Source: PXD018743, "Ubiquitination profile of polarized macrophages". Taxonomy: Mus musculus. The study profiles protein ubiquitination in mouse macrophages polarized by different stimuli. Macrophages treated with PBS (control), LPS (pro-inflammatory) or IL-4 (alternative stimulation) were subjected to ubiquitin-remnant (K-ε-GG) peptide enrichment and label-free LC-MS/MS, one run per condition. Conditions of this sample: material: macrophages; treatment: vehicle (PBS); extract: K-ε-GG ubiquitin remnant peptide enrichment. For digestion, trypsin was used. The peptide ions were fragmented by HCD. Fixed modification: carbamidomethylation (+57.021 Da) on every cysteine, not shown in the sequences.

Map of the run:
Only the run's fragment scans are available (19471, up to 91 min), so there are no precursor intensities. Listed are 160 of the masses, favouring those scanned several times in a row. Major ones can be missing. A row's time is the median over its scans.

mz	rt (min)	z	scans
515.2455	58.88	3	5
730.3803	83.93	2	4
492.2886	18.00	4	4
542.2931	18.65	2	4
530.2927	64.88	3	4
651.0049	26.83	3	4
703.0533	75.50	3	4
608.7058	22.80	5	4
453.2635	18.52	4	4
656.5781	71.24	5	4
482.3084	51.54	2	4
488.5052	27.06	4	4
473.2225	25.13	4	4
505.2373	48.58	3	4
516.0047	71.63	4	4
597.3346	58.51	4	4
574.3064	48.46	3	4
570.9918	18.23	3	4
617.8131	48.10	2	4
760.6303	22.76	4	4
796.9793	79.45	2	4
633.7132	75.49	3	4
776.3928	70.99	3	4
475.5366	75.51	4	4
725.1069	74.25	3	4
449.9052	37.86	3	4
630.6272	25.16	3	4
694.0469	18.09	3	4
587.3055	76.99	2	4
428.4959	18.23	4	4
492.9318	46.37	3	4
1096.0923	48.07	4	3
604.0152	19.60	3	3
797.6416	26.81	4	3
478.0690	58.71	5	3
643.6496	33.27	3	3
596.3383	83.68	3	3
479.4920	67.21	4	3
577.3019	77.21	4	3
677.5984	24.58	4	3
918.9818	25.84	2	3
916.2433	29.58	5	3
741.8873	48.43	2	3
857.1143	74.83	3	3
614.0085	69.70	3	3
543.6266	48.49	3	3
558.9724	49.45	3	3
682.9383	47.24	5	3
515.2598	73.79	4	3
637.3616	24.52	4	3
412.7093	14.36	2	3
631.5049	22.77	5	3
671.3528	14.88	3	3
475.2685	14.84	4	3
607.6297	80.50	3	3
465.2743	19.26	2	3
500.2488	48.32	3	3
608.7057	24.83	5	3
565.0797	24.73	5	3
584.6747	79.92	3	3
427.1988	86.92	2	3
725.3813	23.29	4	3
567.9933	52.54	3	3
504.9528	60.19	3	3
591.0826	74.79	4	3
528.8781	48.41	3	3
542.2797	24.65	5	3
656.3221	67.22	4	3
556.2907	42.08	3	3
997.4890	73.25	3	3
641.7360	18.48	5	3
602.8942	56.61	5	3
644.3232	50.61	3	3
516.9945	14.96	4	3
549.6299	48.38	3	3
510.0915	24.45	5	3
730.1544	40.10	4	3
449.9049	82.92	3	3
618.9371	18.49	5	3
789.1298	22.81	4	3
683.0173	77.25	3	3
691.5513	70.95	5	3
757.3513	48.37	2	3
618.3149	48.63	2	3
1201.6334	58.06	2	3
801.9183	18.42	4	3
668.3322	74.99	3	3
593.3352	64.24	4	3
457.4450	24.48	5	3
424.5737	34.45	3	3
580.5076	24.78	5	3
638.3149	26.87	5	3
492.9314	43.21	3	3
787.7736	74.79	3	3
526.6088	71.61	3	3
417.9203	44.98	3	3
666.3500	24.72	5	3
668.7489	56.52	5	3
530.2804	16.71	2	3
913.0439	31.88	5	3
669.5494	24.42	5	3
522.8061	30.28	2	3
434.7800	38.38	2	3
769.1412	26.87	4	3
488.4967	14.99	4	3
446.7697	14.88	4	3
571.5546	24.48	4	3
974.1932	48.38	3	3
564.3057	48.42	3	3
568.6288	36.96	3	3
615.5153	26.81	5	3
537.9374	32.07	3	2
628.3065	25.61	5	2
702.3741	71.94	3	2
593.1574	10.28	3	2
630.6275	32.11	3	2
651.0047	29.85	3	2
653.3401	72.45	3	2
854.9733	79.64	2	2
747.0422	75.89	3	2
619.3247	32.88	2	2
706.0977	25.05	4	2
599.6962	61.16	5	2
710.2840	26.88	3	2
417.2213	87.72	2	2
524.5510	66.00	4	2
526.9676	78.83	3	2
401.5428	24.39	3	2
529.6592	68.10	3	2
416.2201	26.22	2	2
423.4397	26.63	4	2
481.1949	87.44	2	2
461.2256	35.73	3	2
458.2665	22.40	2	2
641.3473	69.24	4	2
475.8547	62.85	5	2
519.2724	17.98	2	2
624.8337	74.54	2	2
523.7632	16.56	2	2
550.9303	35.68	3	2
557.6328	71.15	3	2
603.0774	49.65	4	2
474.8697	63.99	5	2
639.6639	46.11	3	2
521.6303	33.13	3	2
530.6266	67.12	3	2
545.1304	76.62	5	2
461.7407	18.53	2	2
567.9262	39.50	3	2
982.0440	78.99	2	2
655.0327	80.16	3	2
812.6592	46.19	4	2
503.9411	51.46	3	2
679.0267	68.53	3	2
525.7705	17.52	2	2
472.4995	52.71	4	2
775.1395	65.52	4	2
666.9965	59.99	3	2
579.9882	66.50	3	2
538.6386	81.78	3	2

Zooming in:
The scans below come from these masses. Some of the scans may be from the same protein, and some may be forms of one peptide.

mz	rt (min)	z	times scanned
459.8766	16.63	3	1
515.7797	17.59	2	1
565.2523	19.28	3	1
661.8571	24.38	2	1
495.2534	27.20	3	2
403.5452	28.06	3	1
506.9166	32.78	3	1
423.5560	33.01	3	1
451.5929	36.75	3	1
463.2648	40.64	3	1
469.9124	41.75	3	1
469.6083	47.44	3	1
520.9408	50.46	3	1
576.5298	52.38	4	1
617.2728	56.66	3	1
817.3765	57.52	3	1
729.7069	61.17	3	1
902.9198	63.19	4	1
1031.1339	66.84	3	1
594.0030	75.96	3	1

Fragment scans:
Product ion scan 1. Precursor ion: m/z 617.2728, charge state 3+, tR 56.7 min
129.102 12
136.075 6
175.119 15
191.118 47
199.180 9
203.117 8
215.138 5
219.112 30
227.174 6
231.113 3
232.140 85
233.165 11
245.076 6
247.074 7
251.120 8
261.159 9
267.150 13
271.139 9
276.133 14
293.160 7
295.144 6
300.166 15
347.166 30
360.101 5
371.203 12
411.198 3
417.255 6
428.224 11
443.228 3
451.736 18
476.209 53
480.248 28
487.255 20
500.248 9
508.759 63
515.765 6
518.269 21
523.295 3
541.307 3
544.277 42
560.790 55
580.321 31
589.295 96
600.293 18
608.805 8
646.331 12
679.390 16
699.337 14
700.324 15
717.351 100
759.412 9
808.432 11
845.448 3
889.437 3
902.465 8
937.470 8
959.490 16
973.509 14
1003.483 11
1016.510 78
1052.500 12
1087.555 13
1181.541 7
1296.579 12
Top candidate: GAFFMDEDEEVYK[GG]R (confidence 90%)
Fragment annotation: imm(Y) (136.075) | y1 (175.119) | b3 (276.133) | y2 (417.255) | y3 (580.321) | y4 (679.390) | y5 (808.432) | y6 (937.470) | y7 (1052.500) | y8 (1181.541) | y9 (1296.579)

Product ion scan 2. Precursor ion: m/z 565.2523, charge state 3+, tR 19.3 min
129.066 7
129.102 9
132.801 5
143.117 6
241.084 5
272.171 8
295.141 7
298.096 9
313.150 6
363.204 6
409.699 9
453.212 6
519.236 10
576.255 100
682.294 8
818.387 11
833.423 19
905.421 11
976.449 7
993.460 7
Top candidate: AGTTEEEASK[GG]GSCPR (confidence 99%)
Fragment annotation: b2 (129.066) | y2 (272.171) | b4-H2O (313.150) | y6^2+ (409.699) | y7^2+ (453.212) | y4 (519.236) | y5 (576.255) | y11^2+ (682.294) | y6 (818.387) | y7 (905.421) | y8 (976.449)

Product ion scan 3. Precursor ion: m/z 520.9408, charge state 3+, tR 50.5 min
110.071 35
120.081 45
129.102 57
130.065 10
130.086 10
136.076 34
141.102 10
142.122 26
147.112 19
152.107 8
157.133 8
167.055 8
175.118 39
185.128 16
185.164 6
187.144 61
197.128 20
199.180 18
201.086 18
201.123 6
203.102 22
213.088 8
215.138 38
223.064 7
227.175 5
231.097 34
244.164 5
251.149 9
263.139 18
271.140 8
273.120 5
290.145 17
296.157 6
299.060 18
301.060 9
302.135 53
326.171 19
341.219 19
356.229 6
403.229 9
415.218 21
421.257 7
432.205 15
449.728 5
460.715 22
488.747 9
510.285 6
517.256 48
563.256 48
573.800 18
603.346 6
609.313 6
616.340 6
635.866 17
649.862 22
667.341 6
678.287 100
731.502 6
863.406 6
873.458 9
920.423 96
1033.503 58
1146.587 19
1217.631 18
Top candidate: ITEALLK[GG]DCIDR (confidence 99%)
Fragment annotation: int AL-CO (157.133) | y1 (175.118) | int AL (185.128) | a2 (187.144) | b2-H2O (197.128) | int LL-CO (199.180) | int EA (201.086) | int TE-CO (203.102) | int TE-H2O (213.088) | b2 (215.138) | int LL (227.175) | int TE (231.097) | y2-NH3 (273.120) | y2 (290.145) | int TEA (302.135) | b3-H2O (326.171) | int LK[GG] (356.229) | y3 (403.229) | b4 (415.218) | y6^2+ (460.715) | b5-H2O (510.285) | y7^2+ (517.256) | y4 (563.256) | y8^2+ (573.800) | y9^2+ (609.313) | y5 (678.287) | y6 (920.423) | y7 (1033.503) | y8 (1146.587) | y9 (1217.631)

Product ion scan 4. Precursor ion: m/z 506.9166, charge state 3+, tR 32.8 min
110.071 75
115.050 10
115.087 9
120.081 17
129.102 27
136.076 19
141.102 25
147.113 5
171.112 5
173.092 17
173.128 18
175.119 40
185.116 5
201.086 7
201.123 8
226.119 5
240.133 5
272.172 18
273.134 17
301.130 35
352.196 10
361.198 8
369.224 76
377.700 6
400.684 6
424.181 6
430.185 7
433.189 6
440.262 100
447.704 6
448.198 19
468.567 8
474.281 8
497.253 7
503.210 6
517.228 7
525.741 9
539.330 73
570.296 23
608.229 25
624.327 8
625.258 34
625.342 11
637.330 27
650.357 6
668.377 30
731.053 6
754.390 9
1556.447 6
Top candidate: no confident match

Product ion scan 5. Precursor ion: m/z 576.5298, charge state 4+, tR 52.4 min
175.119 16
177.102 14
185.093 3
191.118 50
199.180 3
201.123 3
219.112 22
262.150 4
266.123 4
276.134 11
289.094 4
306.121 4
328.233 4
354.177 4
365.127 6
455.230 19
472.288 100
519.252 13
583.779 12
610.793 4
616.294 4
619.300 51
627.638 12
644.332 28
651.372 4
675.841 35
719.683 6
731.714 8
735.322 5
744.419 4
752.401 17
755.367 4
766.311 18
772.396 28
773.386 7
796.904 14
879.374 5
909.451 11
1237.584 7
Top candidate: FAGFCQK[GG]IAEGAHQGDPLSR (confidence 99%)
Fragment annotation: y1 (175.119) | a2 (191.118) | int LS (201.123) | b2 (219.112) | y2 (262.150) | int HQ (266.123) | b3 (276.134) | int CQ (289.094) | int GFC (365.127) | y8^2+ (455.230) | y4 (472.288) | y10^2+ (519.252) | y11^2+ (583.779) | y12-NH3^2+ (610.793) | y12^2+ (619.300) | y16^3+ (627.638) | y6 (644.332) | y13^2+ (675.841) | y7-NH3 (755.367) | y7 (772.396) | y14^2+ (796.904) | y8 (909.451) | y12 (1237.584)

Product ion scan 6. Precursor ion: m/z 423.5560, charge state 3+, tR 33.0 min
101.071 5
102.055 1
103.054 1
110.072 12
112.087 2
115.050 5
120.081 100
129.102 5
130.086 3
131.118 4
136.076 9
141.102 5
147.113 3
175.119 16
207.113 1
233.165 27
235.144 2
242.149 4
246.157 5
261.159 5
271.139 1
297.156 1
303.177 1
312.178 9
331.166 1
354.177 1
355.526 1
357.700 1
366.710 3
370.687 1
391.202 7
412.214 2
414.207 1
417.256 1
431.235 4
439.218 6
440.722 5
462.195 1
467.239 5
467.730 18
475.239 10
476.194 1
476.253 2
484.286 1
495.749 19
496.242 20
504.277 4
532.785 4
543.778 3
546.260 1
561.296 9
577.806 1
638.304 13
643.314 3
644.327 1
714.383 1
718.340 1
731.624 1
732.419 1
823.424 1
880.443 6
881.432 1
Top candidate: FLQK[GG]YYHR (confidence 99%)
Fragment annotation: imm(Q) (101.071) | imm(H) (110.072) | imm(R-NH3) (112.087) | imm(F) (120.081) | imm(Y) (136.076) | y1 (175.119) | a2 (233.165) | int LQ (242.149) | b2 (261.159) | y2 (312.178) | y5^2+ (440.722) | y3 (475.239) | int LQK[GG] (484.286) | y6-NH3^2+ (496.242) | y7^2+ (561.296) | y4 (638.304) | y5 (880.443)

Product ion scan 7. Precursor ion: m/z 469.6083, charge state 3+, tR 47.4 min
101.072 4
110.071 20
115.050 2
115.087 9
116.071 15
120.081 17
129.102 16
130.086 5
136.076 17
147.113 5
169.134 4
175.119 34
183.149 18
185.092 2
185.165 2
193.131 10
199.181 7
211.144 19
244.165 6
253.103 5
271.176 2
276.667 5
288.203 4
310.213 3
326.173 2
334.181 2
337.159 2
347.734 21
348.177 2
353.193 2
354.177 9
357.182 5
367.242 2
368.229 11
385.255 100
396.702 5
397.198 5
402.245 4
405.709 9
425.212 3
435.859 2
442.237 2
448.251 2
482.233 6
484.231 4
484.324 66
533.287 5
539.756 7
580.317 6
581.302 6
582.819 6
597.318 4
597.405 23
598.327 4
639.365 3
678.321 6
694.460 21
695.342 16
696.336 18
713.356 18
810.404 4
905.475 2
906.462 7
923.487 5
Top candidate: QK[GG]AGVDPLVPLR (confidence 99%)
Fragment annotation: a1 (101.072) | y1 (175.119) | int PL-CO (183.149) | y3^2+ (193.131) | int PL (211.144) | y2-NH3 (271.176) | y2 (288.203) | int PLV (310.213) | int DPL (326.173) | y6^2+ (347.734) | b6-H2O^2+ (348.177) | b2-H2O (353.193) | b2-NH3 (354.177) | b6^2+ (357.182) | y3-H2O (367.242) | y3-NH3 (368.229) | y3 (385.255) | b7-H2O^2+ (396.702) | b7-NH3^2+ (397.198) | b7^2+ (405.709) | b3-NH3 (425.212) | b3 (442.237) | b4-NH3 (482.233) | y4 (484.324) | b5-H2O (580.317) | b5-NH3 (581.302) | y5 (597.405) | b5 (598.327) | y6 (694.460) | b6-H2O (695.342) | b6-NH3 (696.336) | b6 (713.356) | b7 (810.404) | b8-H2O (905.475) | b8-NH3 (906.462) | b8 (923.487)

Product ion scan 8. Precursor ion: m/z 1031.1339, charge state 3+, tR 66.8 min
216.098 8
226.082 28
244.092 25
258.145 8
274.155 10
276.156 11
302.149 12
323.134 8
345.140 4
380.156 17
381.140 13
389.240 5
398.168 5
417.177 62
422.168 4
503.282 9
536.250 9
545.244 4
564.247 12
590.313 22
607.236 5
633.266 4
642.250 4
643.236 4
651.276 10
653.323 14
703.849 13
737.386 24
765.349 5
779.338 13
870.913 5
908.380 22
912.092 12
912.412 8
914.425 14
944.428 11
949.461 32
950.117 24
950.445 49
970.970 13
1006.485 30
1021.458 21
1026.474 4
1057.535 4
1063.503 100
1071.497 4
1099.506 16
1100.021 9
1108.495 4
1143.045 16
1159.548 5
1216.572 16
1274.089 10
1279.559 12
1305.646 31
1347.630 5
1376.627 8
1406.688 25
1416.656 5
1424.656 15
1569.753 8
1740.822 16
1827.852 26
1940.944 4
Top candidate: ENPGFDFSGAEISGNYTK[GG]GGPDFSNLEK (confidence 99%)
Fragment annotation: a2 (216.098) | b2-H2O (226.082) | b2 (244.092) | y2-H2O (258.145) | y2 (276.156) | int PGF (302.149) | b3-H2O (323.134) | int SGAE (345.140) | b4-H2O (380.156) | b4-NH3 (381.140) | y3 (389.240) | b4 (398.168) | int PGFD (417.177) | int SGNY (422.168) | y4 (503.282) | int PGFDF (564.247) | y5 (590.313) | b6-H2O (642.250) | b6-NH3 (643.236) | int PGFDFS (651.276) | y11^2+ (653.323) | y12^2+ (703.849) | y6 (737.386) | y15^2+ (870.913) | y16^2+ (914.425) | y8 (949.461) | y17^2+ (970.970) | y9 (1006.485) | y10 (1063.503) | y21^2+ (1143.045) | y22^2+ (1216.572) | y23^2+ (1274.089) | y11 (1305.646) | y24^2+ (1347.630) | y12 (1406.688) | y26^2+ (1424.656) | y13 (1569.753) | y15 (1740.822) | y16 (1827.852) | y17 (1940.944)

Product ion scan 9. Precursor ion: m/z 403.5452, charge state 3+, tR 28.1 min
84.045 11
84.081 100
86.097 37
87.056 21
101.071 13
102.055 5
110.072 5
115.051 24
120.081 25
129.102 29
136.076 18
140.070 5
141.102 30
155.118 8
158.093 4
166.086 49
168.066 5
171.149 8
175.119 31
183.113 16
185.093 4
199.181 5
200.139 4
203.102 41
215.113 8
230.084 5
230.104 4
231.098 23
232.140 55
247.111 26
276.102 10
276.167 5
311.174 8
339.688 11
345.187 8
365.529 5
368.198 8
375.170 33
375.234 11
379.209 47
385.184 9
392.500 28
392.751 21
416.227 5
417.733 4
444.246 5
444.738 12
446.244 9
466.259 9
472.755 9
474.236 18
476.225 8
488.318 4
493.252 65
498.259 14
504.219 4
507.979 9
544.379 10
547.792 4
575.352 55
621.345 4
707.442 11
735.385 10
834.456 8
Top candidate: VM[Oxidation]QVK[GG]NFGR (confidence 99%)
Fragment annotation: imm(Q-NH3) (84.045) | imm(N) (87.056) | imm(Q) (101.071) | imm(F) (120.081) | y1-NH3 (158.093) | y1 (175.119) | b2-CH4SO (183.113) | y2-NH3 (215.113) | y2 (232.140) | b2 (247.111) | y5^2+ (368.198) | b3 (375.170) | y3 (379.209) | y6^2+ (417.733) | a4 (446.244) | b4 (474.236) | y4-NH3 (476.225) | y4 (493.252) | y5 (735.385) | y6 (834.456)

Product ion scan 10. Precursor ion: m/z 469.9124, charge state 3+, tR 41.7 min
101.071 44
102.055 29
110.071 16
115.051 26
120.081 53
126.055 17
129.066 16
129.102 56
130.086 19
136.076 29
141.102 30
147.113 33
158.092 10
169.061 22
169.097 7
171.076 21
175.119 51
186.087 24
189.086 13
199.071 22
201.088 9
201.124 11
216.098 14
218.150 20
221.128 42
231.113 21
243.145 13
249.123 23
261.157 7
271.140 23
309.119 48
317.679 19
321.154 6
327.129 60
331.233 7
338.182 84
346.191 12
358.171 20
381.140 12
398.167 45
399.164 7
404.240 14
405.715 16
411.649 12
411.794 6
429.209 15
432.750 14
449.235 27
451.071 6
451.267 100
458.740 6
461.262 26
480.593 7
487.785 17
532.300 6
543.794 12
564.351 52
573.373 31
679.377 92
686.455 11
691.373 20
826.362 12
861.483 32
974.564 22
Top candidate: ESQAAK[GG]DLLYR (confidence 99%)
Fragment annotation: imm(Q) (101.071) | a1 (102.055) | imm(Y) (136.076) | y1-NH3 (158.092) | y1 (175.119) | a2 (189.086) | b2-H2O (199.071) | int QAA (271.140) | y2-NH3 (321.154) | b3-H2O (327.129) | y2 (338.182) | int SQAA (358.171) | b4-H2O (398.167) | int AK[GG]D (429.209) | y3 (451.267) | y6^2+ (461.262) | y8^2+ (532.300) | y4 (564.351) | y5 (679.377) | b7-H2O (826.362)

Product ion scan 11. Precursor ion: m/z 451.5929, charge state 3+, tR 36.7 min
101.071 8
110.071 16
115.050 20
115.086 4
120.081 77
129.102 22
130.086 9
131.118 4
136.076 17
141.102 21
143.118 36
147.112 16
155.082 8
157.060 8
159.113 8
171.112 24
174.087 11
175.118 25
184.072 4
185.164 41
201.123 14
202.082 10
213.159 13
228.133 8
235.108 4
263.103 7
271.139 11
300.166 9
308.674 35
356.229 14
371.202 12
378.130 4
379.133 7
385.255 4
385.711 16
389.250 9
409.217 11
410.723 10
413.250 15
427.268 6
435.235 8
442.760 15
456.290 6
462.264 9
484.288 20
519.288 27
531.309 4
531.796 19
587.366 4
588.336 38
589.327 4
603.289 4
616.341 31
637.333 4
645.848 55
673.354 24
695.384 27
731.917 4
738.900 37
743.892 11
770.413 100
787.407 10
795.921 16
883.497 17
Top candidate: VAGK[GG]LPGPGSSLR (confidence 99%)
Fragment annotation: a2 (143.118) | b2 (171.112) | y1 (175.118) | b3 (228.133) | y6^2+ (308.674) | int AGK[GG] (371.202) | y8^2+ (385.711) | int GK[GG]L (413.250) | y4 (462.264) | int AGK[GG]L (484.288) | y5 (519.288) | y6 (616.341) | y7 (673.354) | y8 (770.413) | y9 (883.497)

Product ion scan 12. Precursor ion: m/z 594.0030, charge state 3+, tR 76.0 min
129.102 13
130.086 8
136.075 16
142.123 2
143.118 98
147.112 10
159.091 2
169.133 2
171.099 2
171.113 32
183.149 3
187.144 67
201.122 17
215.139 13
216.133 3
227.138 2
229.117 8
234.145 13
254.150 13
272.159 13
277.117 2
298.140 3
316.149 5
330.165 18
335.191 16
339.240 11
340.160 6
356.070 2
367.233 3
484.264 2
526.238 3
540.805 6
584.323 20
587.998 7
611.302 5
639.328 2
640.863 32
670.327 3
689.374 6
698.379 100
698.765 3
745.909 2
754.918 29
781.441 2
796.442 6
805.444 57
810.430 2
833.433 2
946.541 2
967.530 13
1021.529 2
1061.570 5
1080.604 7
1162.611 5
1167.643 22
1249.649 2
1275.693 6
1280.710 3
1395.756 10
Top candidate: K[GG]RTHRSLSSLLDPR (confidence 80%)
Fragment annotation: b8^2+ (540.805) | b9^2+ (584.323) | parent-H2O^3+ (587.998) | b10^2+ (640.863) | b12-H2O^2+ (745.909) | b12^2+ (754.918) | b8 (1080.604) | b9 (1167.643) | b10 (1280.710)

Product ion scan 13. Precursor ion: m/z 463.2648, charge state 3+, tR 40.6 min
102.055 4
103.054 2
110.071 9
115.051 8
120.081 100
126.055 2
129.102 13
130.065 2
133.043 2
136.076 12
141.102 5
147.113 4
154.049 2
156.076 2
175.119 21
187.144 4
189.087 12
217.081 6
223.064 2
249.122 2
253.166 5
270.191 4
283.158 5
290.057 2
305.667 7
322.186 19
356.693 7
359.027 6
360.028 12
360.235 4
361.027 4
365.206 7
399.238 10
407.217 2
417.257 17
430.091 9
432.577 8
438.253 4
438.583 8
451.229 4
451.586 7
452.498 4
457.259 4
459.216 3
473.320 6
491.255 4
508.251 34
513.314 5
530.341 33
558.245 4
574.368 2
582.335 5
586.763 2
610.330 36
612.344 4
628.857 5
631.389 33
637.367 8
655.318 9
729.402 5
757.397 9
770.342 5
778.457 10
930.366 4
Top candidate: LREPNFTLK[GG]R (confidence 99%)
Fragment annotation: imm(E) (102.055) | imm(F) (120.081) | y1 (175.119) | int FT (249.122) | b2-NH3 (253.166) | b2 (270.191) | b5^2+ (305.667) | b3 (399.238) | y2 (417.257) | parent-H2O^3+ (457.259) | y3-NH3 (513.314) | y3 (530.341) | a5 (582.335) | b5 (610.330) | y4 (631.389) | a6 (729.402) | b6 (757.397) | y5 (778.457)

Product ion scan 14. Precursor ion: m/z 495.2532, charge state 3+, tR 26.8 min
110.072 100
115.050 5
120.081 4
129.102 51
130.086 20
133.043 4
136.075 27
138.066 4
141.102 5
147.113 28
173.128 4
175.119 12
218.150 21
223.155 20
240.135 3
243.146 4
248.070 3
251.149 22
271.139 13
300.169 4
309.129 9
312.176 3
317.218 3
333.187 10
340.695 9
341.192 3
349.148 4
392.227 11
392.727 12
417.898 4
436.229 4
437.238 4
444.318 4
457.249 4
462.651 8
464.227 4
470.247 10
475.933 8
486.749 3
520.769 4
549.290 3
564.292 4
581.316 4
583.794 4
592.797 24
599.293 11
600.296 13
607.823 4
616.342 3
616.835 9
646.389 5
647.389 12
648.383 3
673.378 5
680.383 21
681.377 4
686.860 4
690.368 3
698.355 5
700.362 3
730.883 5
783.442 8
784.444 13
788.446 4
Top candidate: GK[GG]GSLSCPLHASR (confidence 99%)
Fragment annotation: imm(H) (110.072) | imm(C(cam)) (133.043) | y1 (175.119) | b2 (300.169) | y3 (333.187) | y6^2+ (340.695) | y8^2+ (464.227) | y4 (470.247) | y9^2+ (520.769) | y11-H2O^2+ (583.794) | y11^2+ (592.797) | y6 (680.383)

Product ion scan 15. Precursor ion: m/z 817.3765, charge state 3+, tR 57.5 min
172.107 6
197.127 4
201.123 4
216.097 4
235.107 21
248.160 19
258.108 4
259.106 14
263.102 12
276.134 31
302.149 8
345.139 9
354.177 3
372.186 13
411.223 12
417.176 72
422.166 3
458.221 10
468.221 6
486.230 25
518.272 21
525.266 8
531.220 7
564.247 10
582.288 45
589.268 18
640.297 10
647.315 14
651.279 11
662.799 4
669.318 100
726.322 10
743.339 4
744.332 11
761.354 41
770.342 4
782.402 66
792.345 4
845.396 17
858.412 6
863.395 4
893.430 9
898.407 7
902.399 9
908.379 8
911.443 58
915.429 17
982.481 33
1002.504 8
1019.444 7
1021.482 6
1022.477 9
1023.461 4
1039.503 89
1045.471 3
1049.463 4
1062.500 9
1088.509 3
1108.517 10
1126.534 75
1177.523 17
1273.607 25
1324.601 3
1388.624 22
Top candidate: FQK[GG]ENPGFDFSGAEISGNYTK (confidence 99%)
Fragment annotation: int IS (201.123) | int SGA (216.097) | int FS (235.107) | y2 (248.160) | int GAE (258.108) | b2-NH3 (259.106) | int FD (263.102) | b2 (276.134) | int PGF (302.149) | int SGAE (345.139) | int K[GG]E-H2O (354.177) | int K[GG]E (372.186) | y3 (411.223) | int PGFD (417.176) | int SGNY (422.166) | b7^2+ (458.221) | int K[GG]EN-H2O (468.221) | int K[GG]EN (486.230) | b3 (518.272) | y4 (525.266) | int PGFDF (564.247) | y5 (582.288) | b9^2+ (589.268) | b4 (647.315) | int PGFDFS (651.279) | b10^2+ (662.799) | y6 (669.318) | b5-H2O (743.339) | b5-NH3 (744.332) | b5 (761.354) | b13^2+ (770.342) | y7 (782.402) | y16^2+ (845.396) | b6 (858.412) | y8-H2O (893.430) | b7-NH3 (898.407) | y8 (911.443) | b7 (915.429) | y9 (982.481) | y10-H2O (1021.482) | y10-NH3 (1022.477) | y10 (1039.503) | b8-NH3 (1045.471) | b8 (1062.500) | y11-H2O (1108.517) | y11 (1126.534) | b9 (1177.523) | y12 (1273.607) | b10 (1324.601) | y13 (1388.624)

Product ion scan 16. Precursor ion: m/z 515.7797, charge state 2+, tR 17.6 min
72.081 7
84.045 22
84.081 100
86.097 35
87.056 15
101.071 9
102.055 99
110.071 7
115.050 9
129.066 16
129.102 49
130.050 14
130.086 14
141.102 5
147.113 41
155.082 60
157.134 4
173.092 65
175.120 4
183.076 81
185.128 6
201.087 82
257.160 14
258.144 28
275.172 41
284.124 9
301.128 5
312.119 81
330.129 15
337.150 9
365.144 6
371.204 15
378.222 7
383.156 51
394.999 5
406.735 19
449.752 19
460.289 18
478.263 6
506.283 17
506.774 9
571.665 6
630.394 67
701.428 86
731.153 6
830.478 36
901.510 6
Top candidate: EAEALK[GG]QK (confidence 98%)
Fragment annotation: imm(E-H2O) (84.045) | imm(K-NH3) (84.081) | imm(L/I) (86.097) | imm(Q) (101.071) | a1 (102.055) | y1-H2O (129.102) | y1-NH3 (130.086) | y1 (147.113) | int AL-CO (157.134) | a2 (173.092) | b2-H2O (183.076) | int AL (185.128) | b2 (201.087) | y2-H2O (257.160) | y2-NH3 (258.144) | y2 (275.172) | b3-H2O (312.119) | b3 (330.129) | int K[GG]Q (371.204) | b4-H2O (383.156) | y6-H2O^2+ (406.735) | parent-H2O^2+ (506.774) | y4 (630.394) | y5 (701.428) | y6 (830.478) | y7 (901.510)

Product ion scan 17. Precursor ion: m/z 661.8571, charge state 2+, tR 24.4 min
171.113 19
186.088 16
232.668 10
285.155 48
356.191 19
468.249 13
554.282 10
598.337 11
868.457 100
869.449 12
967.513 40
Top candidate: VANAVSAK[GG]GTYK (confidence 90%)
Fragment annotation: b2 (171.113) | int AN (186.088) | b3 (285.155) | b4 (356.191) | y4 (468.249) | y7 (868.457) | y8 (967.513)

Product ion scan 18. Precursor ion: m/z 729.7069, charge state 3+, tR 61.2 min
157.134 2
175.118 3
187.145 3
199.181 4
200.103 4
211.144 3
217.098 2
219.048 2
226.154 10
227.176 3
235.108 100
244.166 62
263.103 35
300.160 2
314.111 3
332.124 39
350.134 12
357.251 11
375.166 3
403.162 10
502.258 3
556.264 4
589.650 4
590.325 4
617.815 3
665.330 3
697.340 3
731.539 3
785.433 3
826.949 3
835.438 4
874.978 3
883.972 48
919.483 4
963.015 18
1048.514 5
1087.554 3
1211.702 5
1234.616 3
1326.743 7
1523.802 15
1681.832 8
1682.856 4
Top candidate: DFSAPTLEDHFNK[GG]TILPK (confidence 90%)
Fragment annotation: int IL-CO (199.181) | int LP (211.144) | y2-H2O (226.154) | int IL (227.176) | a2 (235.108) | y2 (244.166) | b2 (263.103) | b3-H2O (332.124) | b3 (350.134) | y3 (357.251) | b4-H2O (403.162) | int PTLED (556.264) | y13-NH3^2+ (826.949) | y13^2+ (835.438) | y14-H2O^2+ (874.978) | y14^2+ (883.972) | y15^2+ (919.483) | y16^2+ (963.015) | y9 (1211.702)

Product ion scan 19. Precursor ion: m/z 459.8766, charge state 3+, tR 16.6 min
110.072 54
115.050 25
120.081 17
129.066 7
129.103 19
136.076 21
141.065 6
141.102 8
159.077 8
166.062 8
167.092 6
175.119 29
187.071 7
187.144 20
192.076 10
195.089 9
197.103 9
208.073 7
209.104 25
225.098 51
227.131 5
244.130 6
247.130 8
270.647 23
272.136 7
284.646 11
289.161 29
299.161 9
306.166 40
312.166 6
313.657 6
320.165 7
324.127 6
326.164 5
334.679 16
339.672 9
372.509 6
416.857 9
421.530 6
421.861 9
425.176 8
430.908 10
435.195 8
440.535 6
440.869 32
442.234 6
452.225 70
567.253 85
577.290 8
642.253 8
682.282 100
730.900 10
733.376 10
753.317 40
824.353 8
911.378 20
Top candidate: SHK[GG]SAADDYNR (confidence 99%)
Fragment annotation: imm(H) (110.072) | imm(Y) (136.076) | int SA-H2O (141.065) | int SA (159.077) | y1 (175.119) | int AD (187.071) | a2 (197.103) | b2 (225.098) | y2-NH3 (272.136) | y2 (289.161) | b6-H2O^2+ (339.672) | y3-NH3 (435.195) | y3 (452.225) | y4 (567.253) | y5 (682.282) | y6 (753.317) | y7 (824.353) | y8 (911.378)

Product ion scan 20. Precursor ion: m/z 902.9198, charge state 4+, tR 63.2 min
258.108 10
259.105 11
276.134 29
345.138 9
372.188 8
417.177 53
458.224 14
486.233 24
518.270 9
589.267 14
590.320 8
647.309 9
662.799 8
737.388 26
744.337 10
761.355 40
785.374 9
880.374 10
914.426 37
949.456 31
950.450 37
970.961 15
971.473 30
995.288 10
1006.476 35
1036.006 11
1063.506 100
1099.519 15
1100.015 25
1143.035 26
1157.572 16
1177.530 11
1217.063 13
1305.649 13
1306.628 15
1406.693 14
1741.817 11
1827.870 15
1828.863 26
Relative to scan 8, this peptide measures about 517.27 Da heavier. The peaks in common include scan 8's y9, y10, y11, y12, y16, y16^2+, y17^2+ and y21^2+. Moved by the same mass: scan 8's b2 to 761.355 (b5 here).
Top candidate: FQK[GG]ENPGFDFSGAEISGNYTK[GG]GGPDFSNLEK (confidence 90%)
Fragment annotation: int GAE (258.108) | b2-NH3 (259.105) | b2 (276.134) | int SGAE (345.138) | int K[GG]E (372.188) | int PGFD (417.177) | b7^2+ (458.224) | int K[GG]EN (486.233) | b3 (518.270) | b9^2+ (589.267) | y5 (590.320) | b4 (647.309) | b10^2+ (662.799) | y6 (737.388) | b5-NH3 (744.337) | b5 (761.355) | y13^2+ (785.374) | y16^2+ (914.426) | y8 (949.456) | y17^2+ (970.961) | y9 (1006.476) | y10 (1063.506) | y20^2+ (1099.519) | y20^2+ isotope (1100.015) | y21^2+ (1143.035) | b9 (1177.530) | y11 (1305.649) | y12 (1406.693) | y16 (1827.870) | y16 isotope (1828.863)

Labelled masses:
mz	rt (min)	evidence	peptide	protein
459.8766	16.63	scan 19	SHK[GG]SAADDYNR	Snx6
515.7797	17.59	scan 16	EAEALK[GG]QK	Mfap1a
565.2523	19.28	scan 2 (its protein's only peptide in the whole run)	AGTTEEEASK[GG]GSCPR	Dgkq (rests on one peptide)
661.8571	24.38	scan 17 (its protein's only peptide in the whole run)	VANAVSAK[GG]GTYK	Casp9 (rests on one peptide)
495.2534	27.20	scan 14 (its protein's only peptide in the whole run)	GK[GG]GSLSCPLHASR	Poli (rests on one peptide)
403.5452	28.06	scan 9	VM[Oxidation]QVK[GG]NFGR	Mfap1a
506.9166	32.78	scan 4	unassigned	-
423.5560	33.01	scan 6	FLQK[GG]YYHR	Mfap1a
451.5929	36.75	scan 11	VAGK[GG]LPGPGSSLR	Tmem131
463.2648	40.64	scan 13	LREPNFTLK[GG]R	Tmem131
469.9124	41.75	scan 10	ESQAAK[GG]DLLYR	Snx6
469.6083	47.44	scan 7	QK[GG]AGVDPLVPLR	Nagk
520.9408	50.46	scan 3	ITEALLK[GG]DCIDR	Tmem131
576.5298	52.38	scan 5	FAGFCQK[GG]IAEGAHQGDPLSR	Nagk
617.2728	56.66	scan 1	GAFFMDEDEEVYK[GG]R	Mfap1a
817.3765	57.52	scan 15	FQK[GG]ENPGFDFSGAEISGNYTK	Nudcd2
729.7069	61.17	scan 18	DFSAPTLEDHFNK[GG]TILPK	Mfap1a
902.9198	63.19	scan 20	FQK[GG]ENPGFDFSGAEISGNYTK[GG]GGPDFSNLEK	Nudcd2
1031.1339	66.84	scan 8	ENPGFDFSGAEISGNYTK[GG]GGPDFSNLEK	Nudcd2
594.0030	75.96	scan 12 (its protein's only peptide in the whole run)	K[GG]RTHRSLSSLLDPR (uncertain)	Tmem71, if the peptide is right (rests on one peptide)

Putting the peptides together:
- Scans 1, 6, 9, 16 and 18: 5 peptides of Microfibrillar-associated protein 1A (Mfap1a, C0HKD8). These scans cover residues 216-223 and 337-385 of its 439 residues.
- Scans 3, 11 and 13: 3 peptides of Transmembrane protein 131 (Tmem131, O70472). These scans cover residues 977-989, 992-1003 and 1006-1015 of its 1877 residues.
- Scans 5 and 7: 2 peptides of N-acetyl-D-glucosamine kinase (Nagk, Q9QZ08). These scans cover residues 58-69 and 213-232 of its 343 residues.
- Scans 8, 15 and 20: 3 peptides of NudC domain-containing protein 2 (Nudcd2, Q9CQ48). These scans cover residues 127-157 of its 157 residues.
- Scans 10 and 19: 2 peptides of Sorting nexin-6 (Snx6, Q6P8X1). These scans cover residues 237-247 and 302-312 of its 406 residues.